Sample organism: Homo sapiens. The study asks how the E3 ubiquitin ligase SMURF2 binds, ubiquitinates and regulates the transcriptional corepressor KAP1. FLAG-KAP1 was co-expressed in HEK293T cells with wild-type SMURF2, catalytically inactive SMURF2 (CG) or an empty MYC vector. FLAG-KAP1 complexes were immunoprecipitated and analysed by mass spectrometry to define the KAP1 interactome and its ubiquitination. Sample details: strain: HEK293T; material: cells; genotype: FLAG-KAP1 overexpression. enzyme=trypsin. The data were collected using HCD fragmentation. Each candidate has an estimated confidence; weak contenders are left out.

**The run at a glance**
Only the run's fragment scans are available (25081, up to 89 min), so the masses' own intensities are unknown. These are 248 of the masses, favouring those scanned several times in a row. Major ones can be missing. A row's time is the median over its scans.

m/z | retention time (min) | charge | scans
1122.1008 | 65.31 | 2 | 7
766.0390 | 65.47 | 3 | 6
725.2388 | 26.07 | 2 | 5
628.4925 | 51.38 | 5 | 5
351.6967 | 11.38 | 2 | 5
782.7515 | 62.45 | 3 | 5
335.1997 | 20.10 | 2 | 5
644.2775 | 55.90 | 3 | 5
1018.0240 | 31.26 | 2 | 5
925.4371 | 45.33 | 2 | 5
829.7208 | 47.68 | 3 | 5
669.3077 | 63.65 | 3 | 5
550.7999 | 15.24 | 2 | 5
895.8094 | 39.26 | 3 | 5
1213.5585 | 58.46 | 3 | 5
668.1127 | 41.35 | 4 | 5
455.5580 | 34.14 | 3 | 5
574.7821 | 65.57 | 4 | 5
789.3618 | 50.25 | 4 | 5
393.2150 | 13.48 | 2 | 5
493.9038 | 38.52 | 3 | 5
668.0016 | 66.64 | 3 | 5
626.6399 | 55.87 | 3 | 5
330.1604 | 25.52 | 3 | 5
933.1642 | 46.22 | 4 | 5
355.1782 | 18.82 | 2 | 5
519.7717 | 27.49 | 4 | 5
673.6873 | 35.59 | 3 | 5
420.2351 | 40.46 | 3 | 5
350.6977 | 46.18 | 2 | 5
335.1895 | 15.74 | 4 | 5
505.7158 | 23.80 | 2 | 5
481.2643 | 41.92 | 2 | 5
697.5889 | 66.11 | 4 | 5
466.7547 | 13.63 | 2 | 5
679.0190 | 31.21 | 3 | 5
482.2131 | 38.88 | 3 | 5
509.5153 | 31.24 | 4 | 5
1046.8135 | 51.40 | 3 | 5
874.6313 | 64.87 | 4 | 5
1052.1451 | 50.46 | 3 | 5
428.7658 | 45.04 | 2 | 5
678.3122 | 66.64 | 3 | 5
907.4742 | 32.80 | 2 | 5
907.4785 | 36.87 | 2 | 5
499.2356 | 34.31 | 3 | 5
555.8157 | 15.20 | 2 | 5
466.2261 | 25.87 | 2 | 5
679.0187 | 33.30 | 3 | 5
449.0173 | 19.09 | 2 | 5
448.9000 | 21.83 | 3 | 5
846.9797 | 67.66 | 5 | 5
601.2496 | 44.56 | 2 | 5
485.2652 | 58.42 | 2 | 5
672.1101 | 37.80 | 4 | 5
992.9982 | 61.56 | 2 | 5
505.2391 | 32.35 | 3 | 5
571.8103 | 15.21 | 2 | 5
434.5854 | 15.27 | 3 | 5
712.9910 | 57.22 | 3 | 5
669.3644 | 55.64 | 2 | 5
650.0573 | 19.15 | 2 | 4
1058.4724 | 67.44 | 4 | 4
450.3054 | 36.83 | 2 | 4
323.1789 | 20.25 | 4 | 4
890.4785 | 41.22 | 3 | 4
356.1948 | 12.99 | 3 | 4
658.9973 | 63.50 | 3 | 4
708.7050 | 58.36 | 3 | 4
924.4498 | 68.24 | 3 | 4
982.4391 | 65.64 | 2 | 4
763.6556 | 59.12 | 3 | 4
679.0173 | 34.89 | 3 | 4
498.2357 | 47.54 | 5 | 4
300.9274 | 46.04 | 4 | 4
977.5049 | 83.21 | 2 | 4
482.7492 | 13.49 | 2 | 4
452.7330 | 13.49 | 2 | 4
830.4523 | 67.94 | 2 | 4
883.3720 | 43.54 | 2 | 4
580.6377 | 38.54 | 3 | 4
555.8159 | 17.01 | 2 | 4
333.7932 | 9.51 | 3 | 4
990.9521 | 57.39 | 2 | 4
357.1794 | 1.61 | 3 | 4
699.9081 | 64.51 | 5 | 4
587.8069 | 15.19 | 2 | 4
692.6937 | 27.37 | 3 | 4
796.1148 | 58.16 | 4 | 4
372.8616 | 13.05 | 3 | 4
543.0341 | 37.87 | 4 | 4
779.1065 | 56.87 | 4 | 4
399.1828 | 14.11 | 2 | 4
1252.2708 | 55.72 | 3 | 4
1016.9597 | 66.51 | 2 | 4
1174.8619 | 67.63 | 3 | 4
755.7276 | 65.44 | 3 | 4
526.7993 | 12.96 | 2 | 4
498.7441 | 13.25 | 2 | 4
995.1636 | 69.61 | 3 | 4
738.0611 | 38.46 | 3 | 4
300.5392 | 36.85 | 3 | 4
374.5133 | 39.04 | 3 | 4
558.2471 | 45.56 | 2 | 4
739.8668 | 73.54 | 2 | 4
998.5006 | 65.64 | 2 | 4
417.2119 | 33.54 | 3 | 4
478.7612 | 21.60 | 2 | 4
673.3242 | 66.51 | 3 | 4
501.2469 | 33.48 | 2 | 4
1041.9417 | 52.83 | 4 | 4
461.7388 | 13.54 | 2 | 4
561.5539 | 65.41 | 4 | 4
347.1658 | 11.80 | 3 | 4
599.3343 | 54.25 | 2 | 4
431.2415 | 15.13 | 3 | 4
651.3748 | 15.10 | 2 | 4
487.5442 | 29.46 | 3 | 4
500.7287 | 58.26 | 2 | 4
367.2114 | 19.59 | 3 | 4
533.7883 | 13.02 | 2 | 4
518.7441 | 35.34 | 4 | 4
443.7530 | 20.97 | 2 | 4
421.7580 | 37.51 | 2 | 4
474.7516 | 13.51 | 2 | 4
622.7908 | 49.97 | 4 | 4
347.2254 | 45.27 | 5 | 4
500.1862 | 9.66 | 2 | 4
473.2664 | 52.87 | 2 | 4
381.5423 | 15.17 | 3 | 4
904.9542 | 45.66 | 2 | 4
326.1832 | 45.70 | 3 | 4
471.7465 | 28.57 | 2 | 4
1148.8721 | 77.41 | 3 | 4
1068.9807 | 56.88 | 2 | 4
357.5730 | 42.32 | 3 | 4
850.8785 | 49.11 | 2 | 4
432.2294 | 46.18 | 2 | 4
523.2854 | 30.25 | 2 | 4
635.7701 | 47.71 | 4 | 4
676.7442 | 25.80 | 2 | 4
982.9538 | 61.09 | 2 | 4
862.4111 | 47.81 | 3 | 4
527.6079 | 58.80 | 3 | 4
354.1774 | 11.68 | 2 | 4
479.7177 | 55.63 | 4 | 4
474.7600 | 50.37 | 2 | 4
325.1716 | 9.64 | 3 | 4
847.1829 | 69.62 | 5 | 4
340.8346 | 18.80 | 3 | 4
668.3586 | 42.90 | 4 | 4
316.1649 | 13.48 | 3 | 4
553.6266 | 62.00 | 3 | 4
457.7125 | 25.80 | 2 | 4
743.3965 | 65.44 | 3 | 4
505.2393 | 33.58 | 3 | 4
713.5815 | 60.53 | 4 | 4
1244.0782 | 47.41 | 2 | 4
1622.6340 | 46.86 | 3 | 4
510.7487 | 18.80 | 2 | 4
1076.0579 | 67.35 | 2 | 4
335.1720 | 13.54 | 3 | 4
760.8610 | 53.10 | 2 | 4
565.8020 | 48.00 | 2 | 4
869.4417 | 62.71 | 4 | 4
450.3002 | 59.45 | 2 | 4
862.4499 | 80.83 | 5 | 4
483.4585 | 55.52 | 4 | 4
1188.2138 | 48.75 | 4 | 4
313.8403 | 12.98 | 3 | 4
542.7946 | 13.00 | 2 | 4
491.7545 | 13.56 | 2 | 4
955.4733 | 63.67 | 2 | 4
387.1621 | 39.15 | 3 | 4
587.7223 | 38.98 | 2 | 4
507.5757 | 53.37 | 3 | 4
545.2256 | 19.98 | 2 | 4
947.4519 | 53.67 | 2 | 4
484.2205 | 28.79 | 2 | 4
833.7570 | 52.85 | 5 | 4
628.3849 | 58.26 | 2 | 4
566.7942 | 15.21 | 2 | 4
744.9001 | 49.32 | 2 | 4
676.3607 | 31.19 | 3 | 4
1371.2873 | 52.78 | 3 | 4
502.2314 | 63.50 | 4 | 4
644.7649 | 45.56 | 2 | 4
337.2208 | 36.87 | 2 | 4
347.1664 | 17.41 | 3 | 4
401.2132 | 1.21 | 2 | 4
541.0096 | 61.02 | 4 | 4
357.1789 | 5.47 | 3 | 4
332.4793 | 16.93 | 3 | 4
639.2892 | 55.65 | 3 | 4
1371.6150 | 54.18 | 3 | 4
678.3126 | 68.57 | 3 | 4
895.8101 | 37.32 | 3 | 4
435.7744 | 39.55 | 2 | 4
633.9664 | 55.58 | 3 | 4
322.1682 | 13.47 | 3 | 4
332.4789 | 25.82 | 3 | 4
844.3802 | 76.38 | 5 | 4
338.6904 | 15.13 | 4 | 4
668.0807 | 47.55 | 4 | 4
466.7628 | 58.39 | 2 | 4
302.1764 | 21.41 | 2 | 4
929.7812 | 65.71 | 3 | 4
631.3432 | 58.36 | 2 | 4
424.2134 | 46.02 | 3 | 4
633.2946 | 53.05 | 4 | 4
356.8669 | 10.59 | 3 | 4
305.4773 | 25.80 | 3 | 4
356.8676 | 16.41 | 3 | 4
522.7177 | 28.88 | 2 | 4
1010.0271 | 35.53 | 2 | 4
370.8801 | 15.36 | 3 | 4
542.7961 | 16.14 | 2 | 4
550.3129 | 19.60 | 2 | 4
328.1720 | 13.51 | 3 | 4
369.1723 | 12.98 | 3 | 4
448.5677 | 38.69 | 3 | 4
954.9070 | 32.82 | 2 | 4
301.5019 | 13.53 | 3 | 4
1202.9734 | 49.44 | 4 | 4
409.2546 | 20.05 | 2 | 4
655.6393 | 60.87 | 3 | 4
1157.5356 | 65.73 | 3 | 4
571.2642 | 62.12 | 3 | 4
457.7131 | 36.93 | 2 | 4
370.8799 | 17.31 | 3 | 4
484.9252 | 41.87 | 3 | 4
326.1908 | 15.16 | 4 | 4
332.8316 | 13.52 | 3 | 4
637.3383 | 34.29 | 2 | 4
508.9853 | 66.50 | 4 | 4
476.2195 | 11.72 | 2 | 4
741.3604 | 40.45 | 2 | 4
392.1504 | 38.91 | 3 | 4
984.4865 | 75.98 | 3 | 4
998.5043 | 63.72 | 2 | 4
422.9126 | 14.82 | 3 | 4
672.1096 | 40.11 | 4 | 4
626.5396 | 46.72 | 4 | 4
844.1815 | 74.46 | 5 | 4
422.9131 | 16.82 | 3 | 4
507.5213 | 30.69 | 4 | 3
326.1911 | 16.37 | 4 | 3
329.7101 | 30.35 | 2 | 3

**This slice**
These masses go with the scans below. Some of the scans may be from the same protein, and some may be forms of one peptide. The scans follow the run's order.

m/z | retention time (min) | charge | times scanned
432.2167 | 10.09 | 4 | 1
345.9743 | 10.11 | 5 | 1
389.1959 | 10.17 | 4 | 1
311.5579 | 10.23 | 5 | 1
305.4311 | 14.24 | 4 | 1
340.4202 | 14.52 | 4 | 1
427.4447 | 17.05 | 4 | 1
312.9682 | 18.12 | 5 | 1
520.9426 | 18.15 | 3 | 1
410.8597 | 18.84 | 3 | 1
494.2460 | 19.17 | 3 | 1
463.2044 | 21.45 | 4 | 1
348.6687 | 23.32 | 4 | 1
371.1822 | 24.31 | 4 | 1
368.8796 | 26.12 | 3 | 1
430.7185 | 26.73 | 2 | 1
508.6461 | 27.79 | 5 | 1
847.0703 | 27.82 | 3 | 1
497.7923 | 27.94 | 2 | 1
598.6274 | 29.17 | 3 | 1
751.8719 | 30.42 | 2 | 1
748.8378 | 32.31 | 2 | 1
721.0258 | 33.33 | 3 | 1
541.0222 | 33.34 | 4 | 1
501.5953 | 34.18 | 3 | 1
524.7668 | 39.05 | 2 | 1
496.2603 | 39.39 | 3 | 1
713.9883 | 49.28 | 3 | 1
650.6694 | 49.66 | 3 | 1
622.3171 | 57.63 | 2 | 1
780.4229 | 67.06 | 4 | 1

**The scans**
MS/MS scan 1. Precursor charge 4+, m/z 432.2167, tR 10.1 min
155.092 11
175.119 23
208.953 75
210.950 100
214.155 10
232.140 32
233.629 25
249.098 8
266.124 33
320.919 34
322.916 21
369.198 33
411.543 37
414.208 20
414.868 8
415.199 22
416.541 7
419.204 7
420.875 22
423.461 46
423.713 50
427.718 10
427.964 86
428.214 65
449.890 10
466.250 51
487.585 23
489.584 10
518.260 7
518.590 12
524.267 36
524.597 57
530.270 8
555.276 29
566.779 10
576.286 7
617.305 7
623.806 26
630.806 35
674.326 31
Best candidate: HQITHTREEQPHGR
Estimated probability: 0.99
From: Zinc finger protein 8 (ZNF8, P17098)
Assignments:
175.119: y1
232.140: y2
233.629: y4(2+)
249.098: b2-NH3
266.124: b2
369.198: y3
420.875: b10(3+)
427.718: precursor-H2O(4+)
427.964: precursor-NH3(4+)
428.214: precursor-NH3(4+) iso1
449.890: y11(3+)
466.250: y4
487.585: y12(3+)
530.270: y13(3+)
555.276: y9(2+)
566.779: b9(2+)
623.806: y10(2+)
630.806: b10(2+)
674.326: y11(2+)

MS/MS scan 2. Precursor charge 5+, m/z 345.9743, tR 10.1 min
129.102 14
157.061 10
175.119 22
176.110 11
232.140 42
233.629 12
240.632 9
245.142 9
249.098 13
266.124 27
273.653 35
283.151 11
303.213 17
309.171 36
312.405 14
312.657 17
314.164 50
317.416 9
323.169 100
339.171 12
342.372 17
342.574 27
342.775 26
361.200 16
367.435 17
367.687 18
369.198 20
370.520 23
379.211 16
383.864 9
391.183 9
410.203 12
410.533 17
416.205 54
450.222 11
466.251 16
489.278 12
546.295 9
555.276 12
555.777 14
Same neutral mass as scan 1, in a different charge state and at about the same time. Recurring here: that scan's b2, y1, y2, y3, y4, y4(2+) and y9(2+).
Best candidate: HQITHTREEQPHGR
Estimated probability: 0.90
From: Zinc finger protein 8 (ZNF8, P17098)
Assignments:
175.119: y1
232.140: y2
233.629: y4(2+)
240.632: b4(2+)
249.098: b2-NH3
266.124: b2
342.372: precursor-H2O(5+)
342.574: precursor-NH3(5+)
342.775: precursor-NH3(5+) iso1
361.200: b3-H2O
369.198: y3
370.520: y9(3+)
379.211: b3
416.205: y10(3+)
466.251: y4
555.276: y9(2+)
555.777: y9(2+) iso1

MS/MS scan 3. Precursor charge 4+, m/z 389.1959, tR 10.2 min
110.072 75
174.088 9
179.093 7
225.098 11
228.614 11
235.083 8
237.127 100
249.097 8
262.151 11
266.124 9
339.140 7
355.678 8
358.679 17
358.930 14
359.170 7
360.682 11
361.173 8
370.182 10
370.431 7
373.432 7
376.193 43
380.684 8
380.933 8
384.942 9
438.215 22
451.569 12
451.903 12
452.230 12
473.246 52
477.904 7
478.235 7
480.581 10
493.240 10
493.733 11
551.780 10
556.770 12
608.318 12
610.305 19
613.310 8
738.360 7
Best candidate: NSHLVQHQHPNSR
Estimated probability: 0.99
From: Zinc finger protein 8 (ZNF8, P17098)
Assignments:
110.072: Imm-H
174.088: a2
225.098: int(SH)
228.614: y4-NH3(2+)
237.127: y4(2+)
262.151: y2
266.124: int(QH)
339.140: b3
359.170: y3-NH3
360.682: y6-H2O(2+)
361.173: y6-NH3(2+)
376.193: y3
384.942: precursor-NH3(4+)
438.215: y7(2+)
451.569: y11(3+)
451.903: y11(3+) iso1
473.246: y4
480.581: y12(3+)
493.240: y8-H2O(2+)
493.733: y8-NH3(2+)
551.780: y9(2+)
608.318: y10(2+)
610.305: y5
738.360: y6

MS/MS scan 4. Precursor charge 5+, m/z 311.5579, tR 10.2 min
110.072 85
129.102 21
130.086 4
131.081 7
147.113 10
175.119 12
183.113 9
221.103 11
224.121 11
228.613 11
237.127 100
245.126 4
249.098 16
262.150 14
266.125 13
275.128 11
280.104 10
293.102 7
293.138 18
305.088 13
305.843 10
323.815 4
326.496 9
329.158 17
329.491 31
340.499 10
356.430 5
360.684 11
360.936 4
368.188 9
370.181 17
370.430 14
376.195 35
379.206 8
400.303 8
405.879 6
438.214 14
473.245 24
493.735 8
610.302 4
Same neutral mass as scan 3, in a different charge state and at about the same time. Recurring here: that scan's y2, y3, y4, y4(2+), y5 and y7(2+).
Best candidate: NSHLVQHQHPNSR
Estimated probability: 0.99
From: Zinc finger protein 8 (ZNF8, P17098)
Assignments:
110.072: Imm-H
175.119: y1
228.613: y4-NH3(2+)
237.127: y4(2+)
245.126: y2-NH3
262.150: y2
266.125: int(QH)
360.684: y6-H2O(2+)
368.188: y9(3+)
376.195: y3
405.879: y10(3+)
438.214: y7(2+)
473.245: y4
493.735: y8-NH3(2+)
610.302: y5

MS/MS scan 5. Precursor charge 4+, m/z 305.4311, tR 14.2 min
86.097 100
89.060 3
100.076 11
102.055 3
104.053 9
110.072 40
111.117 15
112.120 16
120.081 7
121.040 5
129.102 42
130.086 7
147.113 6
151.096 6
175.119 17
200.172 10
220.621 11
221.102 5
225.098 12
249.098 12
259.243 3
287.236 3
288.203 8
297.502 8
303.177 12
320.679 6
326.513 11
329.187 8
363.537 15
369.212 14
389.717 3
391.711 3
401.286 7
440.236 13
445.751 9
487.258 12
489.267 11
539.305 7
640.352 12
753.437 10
Best candidate: IKSHLTVHQR
Estimated probability: 0.99
From: Zinc finger protein 624 (ZNF624, Q9P2J8)
Assignments:
86.097: Imm-L/I
110.072: Imm-H
175.119: y1
220.621: y3(2+)
225.098: int(SH)
297.502: y7(3+)
303.177: y2
320.679: y5(2+)
326.513: y8(3+)
369.212: y9(3+)
440.236: y3
445.751: y7(2+)
489.267: y8(2+)
539.305: y4
640.352: y5
753.437: y6

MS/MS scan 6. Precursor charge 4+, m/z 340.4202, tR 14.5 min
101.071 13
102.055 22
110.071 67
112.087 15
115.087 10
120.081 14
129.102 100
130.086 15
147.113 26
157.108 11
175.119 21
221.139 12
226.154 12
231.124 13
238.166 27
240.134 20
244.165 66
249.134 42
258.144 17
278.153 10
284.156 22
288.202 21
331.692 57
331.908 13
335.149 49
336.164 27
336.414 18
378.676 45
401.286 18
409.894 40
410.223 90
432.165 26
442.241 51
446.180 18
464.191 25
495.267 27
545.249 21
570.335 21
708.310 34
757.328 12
Best candidate: KHAGEKPFEC(+57.02)R
Estimated probability: 0.90
From: Zinc finger protein 8 (ZNF8, P17098)
Assignments:
102.055: Imm-E
110.071: Imm-H
112.087: Imm-R-NH3
120.081: Imm-F
157.108: y1-H2O
175.119: y1
238.166: a2
249.134: b2-NH3
335.149: y2
336.164: precursor-NH3(4+)
336.414: precursor-NH3(4+) iso1
446.180: y3-H2O
464.191: y3
708.310: y5

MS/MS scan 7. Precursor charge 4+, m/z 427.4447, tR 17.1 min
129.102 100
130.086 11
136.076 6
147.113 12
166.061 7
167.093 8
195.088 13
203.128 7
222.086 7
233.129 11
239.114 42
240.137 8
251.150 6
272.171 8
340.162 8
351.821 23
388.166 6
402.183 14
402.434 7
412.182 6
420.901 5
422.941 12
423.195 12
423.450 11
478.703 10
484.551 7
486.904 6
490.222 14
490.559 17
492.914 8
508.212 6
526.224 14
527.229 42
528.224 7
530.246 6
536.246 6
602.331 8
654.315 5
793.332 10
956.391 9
Best candidate: THTGEKPYT(-18.01)C(+57.02)SVC(+57.02)GK
Estimated probability: 0.50
Other contenders: THTGEKPYTC(+57.02)S(-18.01)VC(+57.02)GK (confidence 0.40); another sequence or form (confidence 0.10)
The peaks do not settle the modification site.
From: Zinc finger protein 8 (ZNF8, P17098)
Assignments (best match):
129.102: y1-H2O
130.086: y1-NH3
136.076: Imm-Y
147.113: y1
239.114: b2
340.162: b3
388.166: y7-H2O(2+)
402.183: y14(4+)
402.434: y14(4+) iso1
422.941: precursor-H2O(4+)
423.195: precursor-NH3(4+)
423.450: precursor-NH3(4+) iso1
478.703: y8(2+)
490.222: y13(3+)
490.559: y13(3+) iso1
508.212: b5-H2O
526.224: b5
527.229: y9(2+)
654.315: b6
793.332: y7
956.391: y8

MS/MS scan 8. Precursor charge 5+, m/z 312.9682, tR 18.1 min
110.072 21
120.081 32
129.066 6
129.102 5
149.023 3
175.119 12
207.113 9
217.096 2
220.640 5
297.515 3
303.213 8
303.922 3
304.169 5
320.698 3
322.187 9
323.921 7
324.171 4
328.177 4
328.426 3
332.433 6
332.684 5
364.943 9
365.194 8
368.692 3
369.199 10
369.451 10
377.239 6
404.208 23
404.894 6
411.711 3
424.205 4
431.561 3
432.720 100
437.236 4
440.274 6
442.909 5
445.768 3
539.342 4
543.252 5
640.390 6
Best candidate: SFNHNAHLTVHKR
Estimated probability: 0.99
From: Zinc finger protein 8 (ZNF8, P17098)
Assignments:
110.072: Imm-H
120.081: Imm-F
175.119: y1
207.113: a2
217.096: b2-H2O
220.640: y3(2+)
297.515: y7(3+)
303.213: y2
320.698: y5(2+)
322.187: int(AHL)
377.239: y6(2+)
404.894: y10(3+)
440.274: y3
442.909: y11(3+)
445.768: y7(2+)
539.342: y4
640.390: y5

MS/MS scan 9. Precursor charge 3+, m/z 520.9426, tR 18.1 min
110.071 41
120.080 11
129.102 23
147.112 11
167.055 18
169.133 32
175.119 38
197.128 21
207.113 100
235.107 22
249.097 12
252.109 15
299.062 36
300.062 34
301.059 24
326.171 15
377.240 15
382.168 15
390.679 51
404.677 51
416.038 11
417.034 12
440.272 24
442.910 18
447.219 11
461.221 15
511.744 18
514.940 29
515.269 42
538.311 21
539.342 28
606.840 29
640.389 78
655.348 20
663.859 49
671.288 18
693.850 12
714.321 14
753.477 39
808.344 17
Same neutral mass as scan 8, in a different charge state and at about the same time. Recurring here: that scan's y1, y3, y4, y5, y6(2+) and y11(3+).
Best candidate: SFNHNAHLTVHKR
Estimated probability: 0.99
From: Zinc finger protein 8 (ZNF8, P17098)
Assignments:
110.071: Imm-H
120.080: Imm-F
175.119: y1
207.113: a2
235.107: b2
252.109: int(NH)
377.240: y6(2+)
404.677: b7(2+)
440.272: y3
442.910: y11(3+)
461.221: b8(2+)
511.744: b9(2+)
514.940: precursor-H2O(3+)
515.269: precursor-NH3(3+)
538.311: y9(2+)
539.342: y4
606.840: y10(2+)
640.389: y5
655.348: y11-NH3(2+)
663.859: y11(2+)
671.288: b6
693.850: b12(2+)
753.477: y6
808.344: b7

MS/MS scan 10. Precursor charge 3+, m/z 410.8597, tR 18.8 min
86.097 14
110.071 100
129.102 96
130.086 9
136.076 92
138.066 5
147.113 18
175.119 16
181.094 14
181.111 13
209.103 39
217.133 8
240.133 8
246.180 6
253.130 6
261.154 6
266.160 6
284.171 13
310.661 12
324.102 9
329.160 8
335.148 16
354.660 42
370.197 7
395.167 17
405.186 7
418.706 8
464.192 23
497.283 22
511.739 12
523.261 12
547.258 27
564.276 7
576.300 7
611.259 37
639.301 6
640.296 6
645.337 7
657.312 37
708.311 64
Compared with scan 6, the neutral mass is about 128.09 Da lighter. Shared peaks include that scan's y1, y2, y3 and y5.
Best candidate: HAGEKPFEC(+57.02)R
Estimated probability: 0.99
From: Zinc finger protein 8 (ZNF8, P17098)
Assignments:
110.071: Imm-H
175.119: y1
181.111: a2
209.103: b2
253.130: b5-H2O(2+)
310.661: b6(2+)
335.148: y2
354.660: y5(2+)
395.167: b4
405.186: precursor-NH3(3+)
418.706: y6(2+)
464.192: y3
511.739: y8(2+)
523.261: b5
547.258: y9(2+)
611.259: y4
708.311: y5

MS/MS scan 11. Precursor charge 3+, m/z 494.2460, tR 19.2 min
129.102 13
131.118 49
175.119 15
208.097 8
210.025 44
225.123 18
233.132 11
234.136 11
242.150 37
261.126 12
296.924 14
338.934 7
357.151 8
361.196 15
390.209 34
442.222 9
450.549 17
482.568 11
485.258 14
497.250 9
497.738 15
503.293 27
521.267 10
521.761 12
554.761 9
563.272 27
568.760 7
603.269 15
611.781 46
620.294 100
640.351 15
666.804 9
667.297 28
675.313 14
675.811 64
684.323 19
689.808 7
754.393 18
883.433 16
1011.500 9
Best candidate: LQNNQENHLSQR
Estimated probability: 0.99
From: Zinc finger protein 624 (ZNF624, Q9P2J8)
Assignments:
175.119: y1
225.123: b2-NH3
242.150: b2
357.151: int(QNN)
390.209: y3
442.222: y7(2+)
497.250: y8-H2O(2+)
497.738: y8-NH3(2+)
503.293: y4
554.761: y9-NH3(2+)
563.272: y9(2+)
611.781: y10-NH3(2+)
620.294: y10(2+)
640.351: y5
675.313: y11-H2O(2+)
675.811: y11-NH3(2+)
684.323: y11(2+)
754.393: y6
883.433: y7
1011.500: y8

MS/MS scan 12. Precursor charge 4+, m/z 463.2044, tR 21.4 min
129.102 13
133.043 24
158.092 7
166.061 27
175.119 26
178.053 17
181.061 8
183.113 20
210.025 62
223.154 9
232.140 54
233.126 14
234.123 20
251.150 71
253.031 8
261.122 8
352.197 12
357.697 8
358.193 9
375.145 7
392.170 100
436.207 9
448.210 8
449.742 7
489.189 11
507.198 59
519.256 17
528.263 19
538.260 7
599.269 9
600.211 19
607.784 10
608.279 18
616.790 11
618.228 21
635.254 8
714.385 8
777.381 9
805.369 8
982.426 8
Best candidate: IHTGEKPYEC(+57.02)QDC(+57.02)GR
Estimated probability: 0.99
From: Zinc finger protein 8 (ZNF8, P17098)
Assignments:
133.043: Imm-C(cam)
158.092: y1-NH3
175.119: y1
223.154: a2
232.140: y2
233.126: int(PY-CO)
251.150: b2
261.122: int(PY)
352.197: b3
375.145: y3-NH3
392.170: y3
489.189: y4-H2O
507.198: y4
519.256: b9-H2O(2+)
528.263: b9(2+)
538.260: b5
599.269: b10-H2O(2+)
608.279: b10(2+)
618.228: y5-NH3
635.254: y5

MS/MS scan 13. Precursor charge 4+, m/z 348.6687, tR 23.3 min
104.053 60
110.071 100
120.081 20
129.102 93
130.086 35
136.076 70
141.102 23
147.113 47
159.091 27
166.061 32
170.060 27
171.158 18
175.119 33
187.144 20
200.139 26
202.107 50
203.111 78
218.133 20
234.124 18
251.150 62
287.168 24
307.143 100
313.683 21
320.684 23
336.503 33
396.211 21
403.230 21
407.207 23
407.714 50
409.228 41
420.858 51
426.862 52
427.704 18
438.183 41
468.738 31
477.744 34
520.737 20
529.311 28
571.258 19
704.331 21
Best candidate: IHTGERPYMC(+57.02)K
Estimated probability: 0.99
From: Zinc finger protein 8 (ZNF8, P17098)
Assignments:
104.053: Imm-M
110.071: Imm-H
129.102: y1-H2O
130.086: y1-NH3
136.076: Imm-Y
147.113: y1
251.150: b2
307.143: y2
396.211: b7(2+)
426.862: y10(3+)
427.704: y6(2+)
438.183: y3
468.738: b8-H2O(2+)
477.744: b8(2+)
520.737: y8(2+)
571.258: y9(2+)

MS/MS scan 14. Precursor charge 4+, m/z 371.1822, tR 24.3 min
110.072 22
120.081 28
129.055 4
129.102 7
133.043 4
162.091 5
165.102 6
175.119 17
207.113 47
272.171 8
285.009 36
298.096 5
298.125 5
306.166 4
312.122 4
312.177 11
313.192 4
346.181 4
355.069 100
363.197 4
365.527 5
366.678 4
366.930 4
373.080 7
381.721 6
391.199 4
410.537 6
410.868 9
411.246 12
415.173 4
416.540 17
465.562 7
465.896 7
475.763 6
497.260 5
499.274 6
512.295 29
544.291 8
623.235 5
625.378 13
Best candidate: SFC(+57.02)HSTHLTVHR
Estimated probability: 0.99
From: Zinc finger protein 8 (ZNF8, P17098)
Assignments:
110.072: Imm-H
120.081: Imm-F
133.043: Imm-C(cam)
175.119: y1
207.113: a2
298.096: int(C(+57.02)H)
312.177: y2
313.192: y5(2+)
363.197: y9(3+)
366.678: precursor-H2O(4+)
366.930: precursor-NH3(4+)
381.721: y6(2+)
411.246: y3
416.540: y10(3+)
465.562: y11(3+)
465.896: y11(3+) iso1
475.763: y8(2+)
512.295: y4
544.291: y9(2+)
625.378: y5

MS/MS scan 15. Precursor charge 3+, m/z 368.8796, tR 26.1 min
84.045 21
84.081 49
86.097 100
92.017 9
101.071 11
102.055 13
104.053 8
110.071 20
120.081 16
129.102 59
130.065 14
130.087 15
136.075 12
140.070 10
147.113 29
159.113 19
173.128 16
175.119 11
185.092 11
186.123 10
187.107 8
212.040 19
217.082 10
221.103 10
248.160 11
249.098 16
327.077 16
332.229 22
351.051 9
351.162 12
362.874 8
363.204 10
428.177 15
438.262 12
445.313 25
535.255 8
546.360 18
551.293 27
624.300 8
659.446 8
Best candidate: QTSELTLGKK
Estimated probability: 0.99
From: Zinc finger protein 624 (ZNF624, Q9P2J8)
Assignments:
84.045: Imm-E-H2O
84.081: Imm-K-NH3
86.097: Imm-L/I
101.071: a1
102.055: Imm-E
129.102: y1-H2O
130.087: y1-NH3
147.113: y1
332.229: y3
362.874: precursor-H2O(3+)
363.204: precursor-NH3(3+)
428.177: b4-H2O
438.262: y8(2+)
445.313: y4
546.360: y5
659.446: y6

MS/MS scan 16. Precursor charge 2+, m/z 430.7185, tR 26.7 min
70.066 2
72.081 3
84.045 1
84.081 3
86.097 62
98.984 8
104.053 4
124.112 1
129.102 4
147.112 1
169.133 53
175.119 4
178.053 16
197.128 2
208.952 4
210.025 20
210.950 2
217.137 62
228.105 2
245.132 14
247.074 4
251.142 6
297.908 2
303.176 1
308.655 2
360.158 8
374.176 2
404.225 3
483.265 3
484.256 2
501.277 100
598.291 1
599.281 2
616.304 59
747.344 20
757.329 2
Best candidate: LMDPTQR
Estimated probability: 0.99
From: Zinc finger protein 624 (ZNF624, Q9P2J8)
Assignments:
70.066: Imm-P
84.045: Imm-Q-NH3
86.097: Imm-L/I
104.053: Imm-M
175.119: y1
217.137: a2
245.132: b2
247.074: int(MD)
251.142: y4(2+)
303.176: y2
308.655: y5(2+)
360.158: b3
374.176: y6(2+)
404.225: y3
483.265: y4-H2O
501.277: y4
598.291: y5-H2O
599.281: y5-NH3
616.304: y5
747.344: y6

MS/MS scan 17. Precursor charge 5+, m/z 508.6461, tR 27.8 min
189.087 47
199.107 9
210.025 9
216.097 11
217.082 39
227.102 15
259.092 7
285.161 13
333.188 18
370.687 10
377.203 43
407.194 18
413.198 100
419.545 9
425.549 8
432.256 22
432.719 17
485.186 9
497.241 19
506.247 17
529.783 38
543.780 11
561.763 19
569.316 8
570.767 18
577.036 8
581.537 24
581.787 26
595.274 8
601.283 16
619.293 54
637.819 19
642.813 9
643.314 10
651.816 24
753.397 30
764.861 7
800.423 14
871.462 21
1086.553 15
Best candidate: SESQASRKEEGLPEEEPSHVTGR
Estimated probability: 0.90
From: Zinc finger protein 8 (ZNF8, P17098)
Assignments:
189.087: a2
199.107: int(PE-CO)
216.097: int(SQ)
217.082: b2
227.102: int(PE)
259.092: int(EE)
285.161: y5(2+)
333.188: y3
377.203: y7(2+)
413.198: y11(3+)
432.256: y4
432.719: y8-H2O(2+)
485.186: int(PEEE)
497.241: y9-H2O(2+)
506.247: y9(2+)
561.763: y10-H2O(2+)
569.316: y5
570.767: y10(2+)
595.274: b11(2+)
619.293: y11(2+)
642.813: b12-H2O(2+)
643.314: b12-H2O(2+) iso1
651.816: b12(2+)
753.397: y7
764.861: b14(2+)

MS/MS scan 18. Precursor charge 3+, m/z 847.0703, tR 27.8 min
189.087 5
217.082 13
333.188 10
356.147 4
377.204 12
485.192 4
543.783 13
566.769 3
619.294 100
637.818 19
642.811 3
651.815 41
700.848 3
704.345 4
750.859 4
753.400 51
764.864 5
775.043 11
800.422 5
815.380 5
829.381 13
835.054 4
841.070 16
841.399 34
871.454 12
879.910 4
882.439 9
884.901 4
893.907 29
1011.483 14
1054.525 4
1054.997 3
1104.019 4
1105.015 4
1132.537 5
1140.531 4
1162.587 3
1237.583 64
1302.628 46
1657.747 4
Same neutral mass as scan 17, at another charge and at about the same time. The peaks in common include scan 17's b2, b12(2+), b14(2+), y3, y7, y7(2+) and y11(2+).
Best candidate: SESQASRKEEGLPEEEPSHVTGR
Estimated probability: 0.90
From: Zinc finger protein 8 (ZNF8, P17098)
Assignments:
189.087: a2
217.082: b2
333.188: y3
356.147: int(PEE)
377.204: y7(2+)
485.192: b5-H2O
566.769: b10(2+)
619.294: y11(2+)
642.811: b12-H2O(2+)
651.815: b12(2+)
704.345: y13(2+)
753.400: y7
764.864: b14(2+)
775.043: y21(3+)
829.381: b15(2+)
841.070: precursor-H2O(3+)
841.399: precursor-NH3(3+)
882.439: y8
884.901: b16-H2O(2+)
893.907: b16(2+)
1011.483: y9
1054.525: y19(2+)
1104.019: b20(2+)
1132.537: b10
1140.531: y10
1237.583: y11
1302.628: b12
1657.747: b15

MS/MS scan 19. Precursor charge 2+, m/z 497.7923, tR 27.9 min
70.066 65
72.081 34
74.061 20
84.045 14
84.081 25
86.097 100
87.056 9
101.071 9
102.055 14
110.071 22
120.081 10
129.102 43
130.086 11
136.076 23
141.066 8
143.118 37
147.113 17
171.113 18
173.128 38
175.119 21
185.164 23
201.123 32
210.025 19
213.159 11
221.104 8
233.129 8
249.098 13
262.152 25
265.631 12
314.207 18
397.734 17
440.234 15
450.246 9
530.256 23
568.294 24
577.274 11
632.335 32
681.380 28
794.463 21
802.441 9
Best candidate: SLLIQHQR
Estimated probability: 0.99
From: Zinc finger protein 624 (ZNF624, Q9P2J8)
Assignments:
84.045: Imm-Q-NH3
86.097: Imm-L/I
101.071: Imm-Q
110.071: Imm-H
173.128: a2
175.119: y1
201.123: b2
314.207: b3
397.734: y6(2+)
440.234: y3
568.294: y4
681.380: y5
794.463: y6

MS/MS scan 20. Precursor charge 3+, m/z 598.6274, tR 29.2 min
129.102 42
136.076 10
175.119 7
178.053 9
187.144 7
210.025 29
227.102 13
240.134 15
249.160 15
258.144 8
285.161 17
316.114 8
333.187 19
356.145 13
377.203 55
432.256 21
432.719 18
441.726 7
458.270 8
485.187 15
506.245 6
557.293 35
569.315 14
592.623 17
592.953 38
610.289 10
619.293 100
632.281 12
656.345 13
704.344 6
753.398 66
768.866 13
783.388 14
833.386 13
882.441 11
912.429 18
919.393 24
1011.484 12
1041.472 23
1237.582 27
Relative to scan 18, this peptide measures about 745.33 Da lighter. Shared peaks include scan 18's y3, y7, y7(2+), y8, y9, y11, y11(2+) and y13(2+). Shifted by that mass: scan 18's b12 to 557.293 (b5 here), b15 to 912.429 (b8 here).
Best candidate: KEEGLPEEEPSHVTGR
Estimated probability: 0.99
From: Zinc finger protein 8 (ZNF8, P17098)
Assignments:
175.119: y1
227.102: int(PE)
240.134: b2-H2O
258.144: b2
285.161: y5(2+)
316.114: int(EEG)
333.187: y3
356.145: int(PEE)
377.203: y7(2+)
432.256: y4
432.719: y8-H2O(2+)
441.726: y8(2+)
485.187: int(PEEE)
506.245: y9(2+)
557.293: b5
569.315: y5
592.623: precursor-H2O(3+)
592.953: precursor-NH3(3+)
610.289: y11-H2O(2+)
619.293: y11(2+)
656.345: y6
704.344: y13(2+)
753.398: y7
768.866: y14(2+)
783.388: b7
833.386: y15(2+)
882.441: y8
912.429: b8
1011.484: y9
1041.472: b9
1237.582: y11

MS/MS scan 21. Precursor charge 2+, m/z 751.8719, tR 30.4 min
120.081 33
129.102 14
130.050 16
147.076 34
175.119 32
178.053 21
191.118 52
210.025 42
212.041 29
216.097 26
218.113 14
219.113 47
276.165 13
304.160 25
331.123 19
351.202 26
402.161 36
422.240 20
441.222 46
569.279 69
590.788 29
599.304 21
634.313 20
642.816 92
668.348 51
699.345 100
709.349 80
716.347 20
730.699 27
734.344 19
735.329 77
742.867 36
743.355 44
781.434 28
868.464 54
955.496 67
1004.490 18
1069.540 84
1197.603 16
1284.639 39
Best candidate: AFSQNSSLVQHER
Estimated probability: 0.99
From: Zinc finger protein 8 (ZNF8, P17098)
Assignments:
120.081: Imm-F
175.119: y1
191.118: a2
216.097: int(SQ)
219.113: b2
304.160: y2
441.222: y3
569.279: y4
590.788: y10-NH3(2+)
599.304: y10(2+)
634.313: y11-NH3(2+)
642.816: y11(2+)
668.348: y5
716.347: y12(2+)
742.867: precursor-H2O(2+)
743.355: precursor-NH3(2+)
781.434: y6
868.464: y7
955.496: y8
1069.540: y9
1197.603: y10
1284.639: y11

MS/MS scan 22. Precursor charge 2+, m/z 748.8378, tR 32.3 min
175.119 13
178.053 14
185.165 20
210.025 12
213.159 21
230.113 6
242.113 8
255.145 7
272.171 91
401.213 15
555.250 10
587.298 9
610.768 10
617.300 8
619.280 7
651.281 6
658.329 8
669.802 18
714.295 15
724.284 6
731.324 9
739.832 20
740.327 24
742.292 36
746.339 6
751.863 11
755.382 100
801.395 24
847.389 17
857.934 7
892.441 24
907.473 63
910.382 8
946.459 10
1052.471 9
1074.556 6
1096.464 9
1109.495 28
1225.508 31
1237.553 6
Best candidate: GTTQGC(+57.02)HPAWEPR
Estimated probability: 0.99
From: Zinc finger protein 8 (ZNF8, P17098)
Assignments:
175.119: y1
230.113: int(TQ)
242.113: b3-H2O
255.145: y2-NH3
272.171: y2
401.213: y3
555.250: y9(2+)
587.298: y4
610.768: y10-NH3(2+)
619.280: y10(2+)
658.329: y5
669.802: y11(2+)
714.295: a7
724.284: b7-H2O
739.832: precursor-H2O(2+)
740.327: precursor-NH3(2+)
742.292: b7
755.382: y6
892.441: y7
910.382: b9
1052.471: y8
1096.464: b10
1109.495: y9
1225.508: b11
1237.553: y10

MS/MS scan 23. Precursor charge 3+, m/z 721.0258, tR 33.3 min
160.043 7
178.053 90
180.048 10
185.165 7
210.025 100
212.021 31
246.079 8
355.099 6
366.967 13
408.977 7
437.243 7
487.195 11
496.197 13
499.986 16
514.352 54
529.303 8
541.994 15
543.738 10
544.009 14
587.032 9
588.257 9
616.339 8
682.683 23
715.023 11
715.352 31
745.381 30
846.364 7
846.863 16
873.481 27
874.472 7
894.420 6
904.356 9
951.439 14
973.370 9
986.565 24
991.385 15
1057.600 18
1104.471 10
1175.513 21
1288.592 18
Best candidate: DREC(+57.02)QSQSLALKEQNNLK
Estimated probability: 0.99
From: Zinc finger protein 8 (ZNF8, P17098)
Assignments:
437.243: y7(2+)
487.195: b8-H2O(2+)
496.197: b8(2+)
529.303: y9(2+)
543.738: b9-H2O(2+)
588.257: b10(2+)
616.339: y5
682.683: y17(3+)
715.023: precursor-H2O(3+)
715.352: precursor-NH3(3+)
745.381: y6
873.481: y7
894.420: b15(2+)
904.356: b7
951.439: b16(2+)
973.370: b8-H2O
986.565: y8
991.385: b8
1057.600: y9
1104.471: b9
1175.513: b10
1288.592: b11

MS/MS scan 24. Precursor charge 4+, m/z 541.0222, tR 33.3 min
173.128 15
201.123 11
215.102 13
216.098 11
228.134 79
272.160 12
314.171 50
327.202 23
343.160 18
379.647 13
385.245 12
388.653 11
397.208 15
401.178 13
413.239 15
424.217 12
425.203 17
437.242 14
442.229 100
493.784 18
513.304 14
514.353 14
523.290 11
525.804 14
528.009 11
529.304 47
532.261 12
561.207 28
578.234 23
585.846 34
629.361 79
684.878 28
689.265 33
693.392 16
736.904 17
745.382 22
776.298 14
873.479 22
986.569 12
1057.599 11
The same neutral mass as scan 23, in a different charge state and at about the same time. The peaks in common include that scan's y6, y7, y7(2+), y8, y9 and y9(2+).
Best candidate: DREC(+57.02)QSQSLALKEQNNLK
Estimated probability: 0.99
From: Zinc finger protein 8 (ZNF8, P17098)
Assignments:
173.128: int(SL-CO)
201.123: int(SL)
216.098: int(QS)
228.134: int(NL)
272.160: int(SLA)
379.647: b6-H2O(2+)
385.245: int(SLAL)
388.653: b6(2+)
401.178: b3
437.242: y7(2+)
493.784: y8(2+)
529.304: y9(2+)
561.207: b4
585.846: y10(2+)
629.361: y11(2+)
684.878: y12-NH3(2+)
689.265: b5
693.392: y12(2+)
736.904: y13(2+)
745.382: y6
776.298: b6
873.479: y7
986.569: y8
1057.599: y9

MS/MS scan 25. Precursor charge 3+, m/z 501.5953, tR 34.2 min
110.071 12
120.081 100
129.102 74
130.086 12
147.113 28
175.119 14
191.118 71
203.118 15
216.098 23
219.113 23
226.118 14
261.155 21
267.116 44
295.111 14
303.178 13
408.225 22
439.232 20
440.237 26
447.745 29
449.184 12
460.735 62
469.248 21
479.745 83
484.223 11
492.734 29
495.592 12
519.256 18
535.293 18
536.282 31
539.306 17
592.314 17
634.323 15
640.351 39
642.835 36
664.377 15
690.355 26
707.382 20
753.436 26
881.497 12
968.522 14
Best candidate: AFTNTSQLTVHQR
Estimated probability: 0.99
From: Zinc finger protein 624 (ZNF624, Q9P2J8)
Assignments:
110.071: Imm-H
120.081: Imm-F
175.119: y1
191.118: a2
216.098: int(TN)
219.113: b2
303.178: y2
440.237: y3
495.592: precursor-H2O(3+)
535.293: y9(2+)
539.306: y4
592.314: y10(2+)
634.323: y11-NH3(2+)
640.351: y5
642.835: y11(2+)
753.436: y6
881.497: y7
968.522: y8

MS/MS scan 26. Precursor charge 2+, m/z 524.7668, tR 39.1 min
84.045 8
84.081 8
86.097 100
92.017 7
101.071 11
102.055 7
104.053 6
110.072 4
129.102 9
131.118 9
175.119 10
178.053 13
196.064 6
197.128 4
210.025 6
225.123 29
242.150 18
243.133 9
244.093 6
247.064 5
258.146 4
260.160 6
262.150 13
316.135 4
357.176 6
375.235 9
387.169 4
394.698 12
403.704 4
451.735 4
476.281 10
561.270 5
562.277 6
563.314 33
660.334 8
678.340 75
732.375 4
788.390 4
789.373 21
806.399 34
Best candidate: (+42.01)-SLQDSTLSR
Estimated probability: 0.99
From: Zinc finger protein 624 (ZNF624, Q9P2J8)
Assignments:
84.045: Imm-Q-NH3
86.097: Imm-L/I
101.071: Imm-Q
102.055: a1
175.119: y1
225.123: b2-H2O
242.150: int(LQ)
243.133: b2
244.093: int(QD)
262.150: y2
357.176: int(LQD)
375.235: y3
394.698: y7-H2O(2+)
403.704: y7(2+)
451.735: y8-NH3(2+)
476.281: y4
563.314: y5
660.334: y6-H2O
678.340: y6
788.390: y7-H2O
789.373: y7-NH3
806.399: y7

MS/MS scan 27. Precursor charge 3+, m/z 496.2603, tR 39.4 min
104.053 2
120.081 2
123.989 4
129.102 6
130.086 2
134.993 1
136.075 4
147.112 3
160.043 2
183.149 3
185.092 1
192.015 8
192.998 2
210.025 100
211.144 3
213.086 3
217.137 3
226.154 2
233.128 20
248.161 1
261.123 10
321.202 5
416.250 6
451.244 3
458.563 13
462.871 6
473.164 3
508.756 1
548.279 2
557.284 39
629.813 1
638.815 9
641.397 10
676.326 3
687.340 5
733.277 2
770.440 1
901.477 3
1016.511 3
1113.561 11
Best candidate: IPYPDMEPKPATK
Estimated probability: 0.99
From: Zinc finger protein 624 (ZNF624, Q9P2J8)
Assignments:
104.053: Imm-M
129.102: y1-H2O
130.086: y1-NH3
136.075: Imm-Y
147.112: y1
183.149: a2
211.144: b2
248.161: y2
321.202: y6(2+)
416.250: y4
451.244: y8(2+)
458.563: y12(3+)
508.756: y9(2+)
548.279: y10-H2O(2+)
557.284: y10(2+)
629.813: y11-H2O(2+)
638.815: y11(2+)
641.397: y6
687.340: y12(2+)
770.440: y7
901.477: y8
1016.511: y9
1113.561: y10

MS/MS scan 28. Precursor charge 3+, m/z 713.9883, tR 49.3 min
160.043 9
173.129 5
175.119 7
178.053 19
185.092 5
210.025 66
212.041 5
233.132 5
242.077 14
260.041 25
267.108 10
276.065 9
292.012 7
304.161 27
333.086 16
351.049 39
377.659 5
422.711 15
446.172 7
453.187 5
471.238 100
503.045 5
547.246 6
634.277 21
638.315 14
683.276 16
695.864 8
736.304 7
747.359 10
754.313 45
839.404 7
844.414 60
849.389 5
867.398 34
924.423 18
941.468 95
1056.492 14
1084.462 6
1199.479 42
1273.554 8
Best candidate: HEWTEALGC(+57.02)DPPLSQDER
Estimated probability: 0.99
From: Zinc finger protein 8 (ZNF8, P17098)
Assignments:
175.119: y1
267.108: b2
276.065: int(C(+57.02)D)
304.161: y2
333.086: int(GC(+57.02)D)
377.659: b6(2+)
422.711: y7(2+)
446.172: int(LGC(+57.02)D)
453.187: b3
471.238: y8(2+)
547.246: y4
634.277: y5
638.315: int(PPLSQD)
683.276: b5
736.304: b6-H2O
747.359: y6
754.313: b6
839.404: a7
844.414: y7
849.389: b7-H2O
867.398: b7
924.423: b8
941.468: y8
1056.492: y9
1199.479: b10
1273.554: y11

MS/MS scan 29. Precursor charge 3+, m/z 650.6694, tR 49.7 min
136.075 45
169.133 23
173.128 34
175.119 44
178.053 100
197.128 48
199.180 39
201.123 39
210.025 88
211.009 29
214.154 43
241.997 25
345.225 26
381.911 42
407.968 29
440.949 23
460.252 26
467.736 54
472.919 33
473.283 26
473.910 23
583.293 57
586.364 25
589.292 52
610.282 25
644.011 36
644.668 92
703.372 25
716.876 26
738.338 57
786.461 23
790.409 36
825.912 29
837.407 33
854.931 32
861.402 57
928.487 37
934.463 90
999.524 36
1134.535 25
Best candidate: QLEFGLKEAPVQDQGYK
Estimated probability: 0.99
From: Zinc finger protein 8 (ZNF8, P17098)
Assignments:
136.075: Imm-Y
214.154: a2
467.736: y8(2+)
610.282: y5
644.668: precursor-H2O(3+)
716.876: y13(2+)
738.338: y6
790.409: y14(2+)
837.407: y7
854.931: y15(2+)
934.463: y8
1134.535: y10

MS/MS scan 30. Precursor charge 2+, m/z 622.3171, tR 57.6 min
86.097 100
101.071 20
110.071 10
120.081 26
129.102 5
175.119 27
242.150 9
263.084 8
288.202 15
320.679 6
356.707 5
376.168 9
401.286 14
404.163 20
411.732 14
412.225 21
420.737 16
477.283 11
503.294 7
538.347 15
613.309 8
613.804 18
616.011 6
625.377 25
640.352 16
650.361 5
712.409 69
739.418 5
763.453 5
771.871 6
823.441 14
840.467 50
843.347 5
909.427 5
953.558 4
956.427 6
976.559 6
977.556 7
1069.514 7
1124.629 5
Best candidate: C(+39.99)FIQSSHLIR
Estimated probability: 0.75
Other contenders: another sequence or form (confidence 0.25)
From: Zinc finger protein 8 (ZNF8, P17098), if the peptide is right
Assignments:
86.097: Imm-L/I
101.071: Imm-Q
110.071: Imm-H
120.081: Imm-F
175.119: y1
242.150: int(IQ)
263.084: a2
288.202: y2
356.707: y6(2+)
376.168: a3
401.286: y3
404.163: b3
411.732: y7-H2O(2+)
412.225: y7-NH3(2+)
420.737: y7(2+)
477.283: y8(2+)
538.347: y4
613.309: precursor-H2O(2+)
613.804: precursor-NH3(2+)
625.377: y5
712.409: y6
823.441: y7-NH3
840.467: y7
843.347: b7
953.558: y8
956.427: b8
1069.514: b9

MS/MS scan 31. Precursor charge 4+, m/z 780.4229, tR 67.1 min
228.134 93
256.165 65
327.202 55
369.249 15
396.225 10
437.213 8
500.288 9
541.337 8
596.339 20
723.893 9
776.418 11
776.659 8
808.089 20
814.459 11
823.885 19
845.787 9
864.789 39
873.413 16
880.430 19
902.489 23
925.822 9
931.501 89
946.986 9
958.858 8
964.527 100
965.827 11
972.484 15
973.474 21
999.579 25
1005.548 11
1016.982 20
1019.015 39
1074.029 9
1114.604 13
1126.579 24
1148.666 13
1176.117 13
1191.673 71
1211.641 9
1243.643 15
Best candidate: NLVSLGLAVSKPDMISHLEN(+0.98)GKGPWVTVR
Estimated probability: 0.90
From: Zinc finger protein 624 (ZNF624, Q9P2J8)
Assignments:
228.134: b2
327.202: b3
396.225: b4-H2O
500.288: y9(2+)
808.089: y22(3+)
814.459: y7
845.787: y23(3+)
864.789: y24(3+)
902.489: y25(3+)
931.501: y26(3+)
964.527: y27(3+)
999.579: y9
1019.015: y18(2+)
1114.604: y10
1126.579: y20(2+)
1176.117: y21(2+)
1211.641: y22(2+)
1243.643: y11

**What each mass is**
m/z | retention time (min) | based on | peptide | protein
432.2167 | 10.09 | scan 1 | HQITHTREEQPHGR | ZNF8
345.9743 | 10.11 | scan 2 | HQITHTREEQPHGR | ZNF8
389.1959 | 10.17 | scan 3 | NSHLVQHQHPNSR | ZNF8
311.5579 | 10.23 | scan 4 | NSHLVQHQHPNSR | ZNF8
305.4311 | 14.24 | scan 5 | IKSHLTVHQR | ZNF624
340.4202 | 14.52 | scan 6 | KHAGEKPFEC(+57.02)R | ZNF8
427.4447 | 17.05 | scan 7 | THTGEKPYT(-18.01)C(+57.02)SVC(+57.02)GK (site uncertain) | ZNF8
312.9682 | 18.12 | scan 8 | SFNHNAHLTVHKR | ZNF8
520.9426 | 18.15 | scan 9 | SFNHNAHLTVHKR | ZNF8
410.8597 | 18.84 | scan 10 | HAGEKPFEC(+57.02)R | ZNF8
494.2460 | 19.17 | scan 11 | LQNNQENHLSQR | ZNF624
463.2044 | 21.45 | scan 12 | IHTGEKPYEC(+57.02)QDC(+57.02)GR | ZNF8
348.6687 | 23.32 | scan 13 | IHTGERPYMC(+57.02)K | ZNF8
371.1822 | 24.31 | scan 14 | SFC(+57.02)HSTHLTVHR | ZNF8
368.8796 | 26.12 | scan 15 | QTSELTLGKK | ZNF624
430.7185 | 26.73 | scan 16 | LMDPTQR | ZNF624
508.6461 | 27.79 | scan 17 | SESQASRKEEGLPEEEPSHVTGR | ZNF8
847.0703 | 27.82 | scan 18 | SESQASRKEEGLPEEEPSHVTGR | ZNF8
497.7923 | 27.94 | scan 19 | SLLIQHQR | ZNF624
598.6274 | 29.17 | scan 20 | KEEGLPEEEPSHVTGR | ZNF8
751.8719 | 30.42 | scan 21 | AFSQNSSLVQHER | ZNF8
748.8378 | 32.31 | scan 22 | GTTQGC(+57.02)HPAWEPR | ZNF8
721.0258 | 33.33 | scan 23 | DREC(+57.02)QSQSLALKEQNNLK | ZNF8
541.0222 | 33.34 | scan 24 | DREC(+57.02)QSQSLALKEQNNLK | ZNF8
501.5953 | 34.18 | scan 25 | AFTNTSQLTVHQR | ZNF624
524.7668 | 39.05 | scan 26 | (+42.01)-SLQDSTLSR | ZNF624
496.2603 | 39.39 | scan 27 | IPYPDMEPKPATK | ZNF624
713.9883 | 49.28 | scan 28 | HEWTEALGC(+57.02)DPPLSQDER | ZNF8
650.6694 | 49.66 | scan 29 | QLEFGLKEAPVQDQGYK | ZNF8
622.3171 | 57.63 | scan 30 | C(+39.99)FIQSSHLIR (uncertain) | ZNF8, if the peptide is right
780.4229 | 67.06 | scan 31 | NLVSLGLAVSKPDMISHLEN(+0.98)GKGPWVTVR | ZNF624

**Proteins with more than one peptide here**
- Scans 1, 2, 3, 4, 6, 7, 8, 9, 10, 12, 13, 14, 17, 18, 20, 21, 22, 23, 24, 28 and 29: 16 peptides of Zinc finger protein 8 (ZNF8, P17098). These scans cover residues 89-124, 140-174, 265-288, 293-305, 321-332, 334-348, 362-376, 418-428, 442-459, 485-498 and 509-521 of its 575 residues. Scan 30 may belong here too.
- Scans 5, 11, 15, 16, 19, 25, 26, 27 and 31: 9 peptides of Zinc finger protein 624 (ZNF624, Q9P2J8). These scans cover residues 2-10, 70-76, 89-117, 122-134, 178-189, 259-268, 289-296, 595-604 and 676-688 of its 865 residues.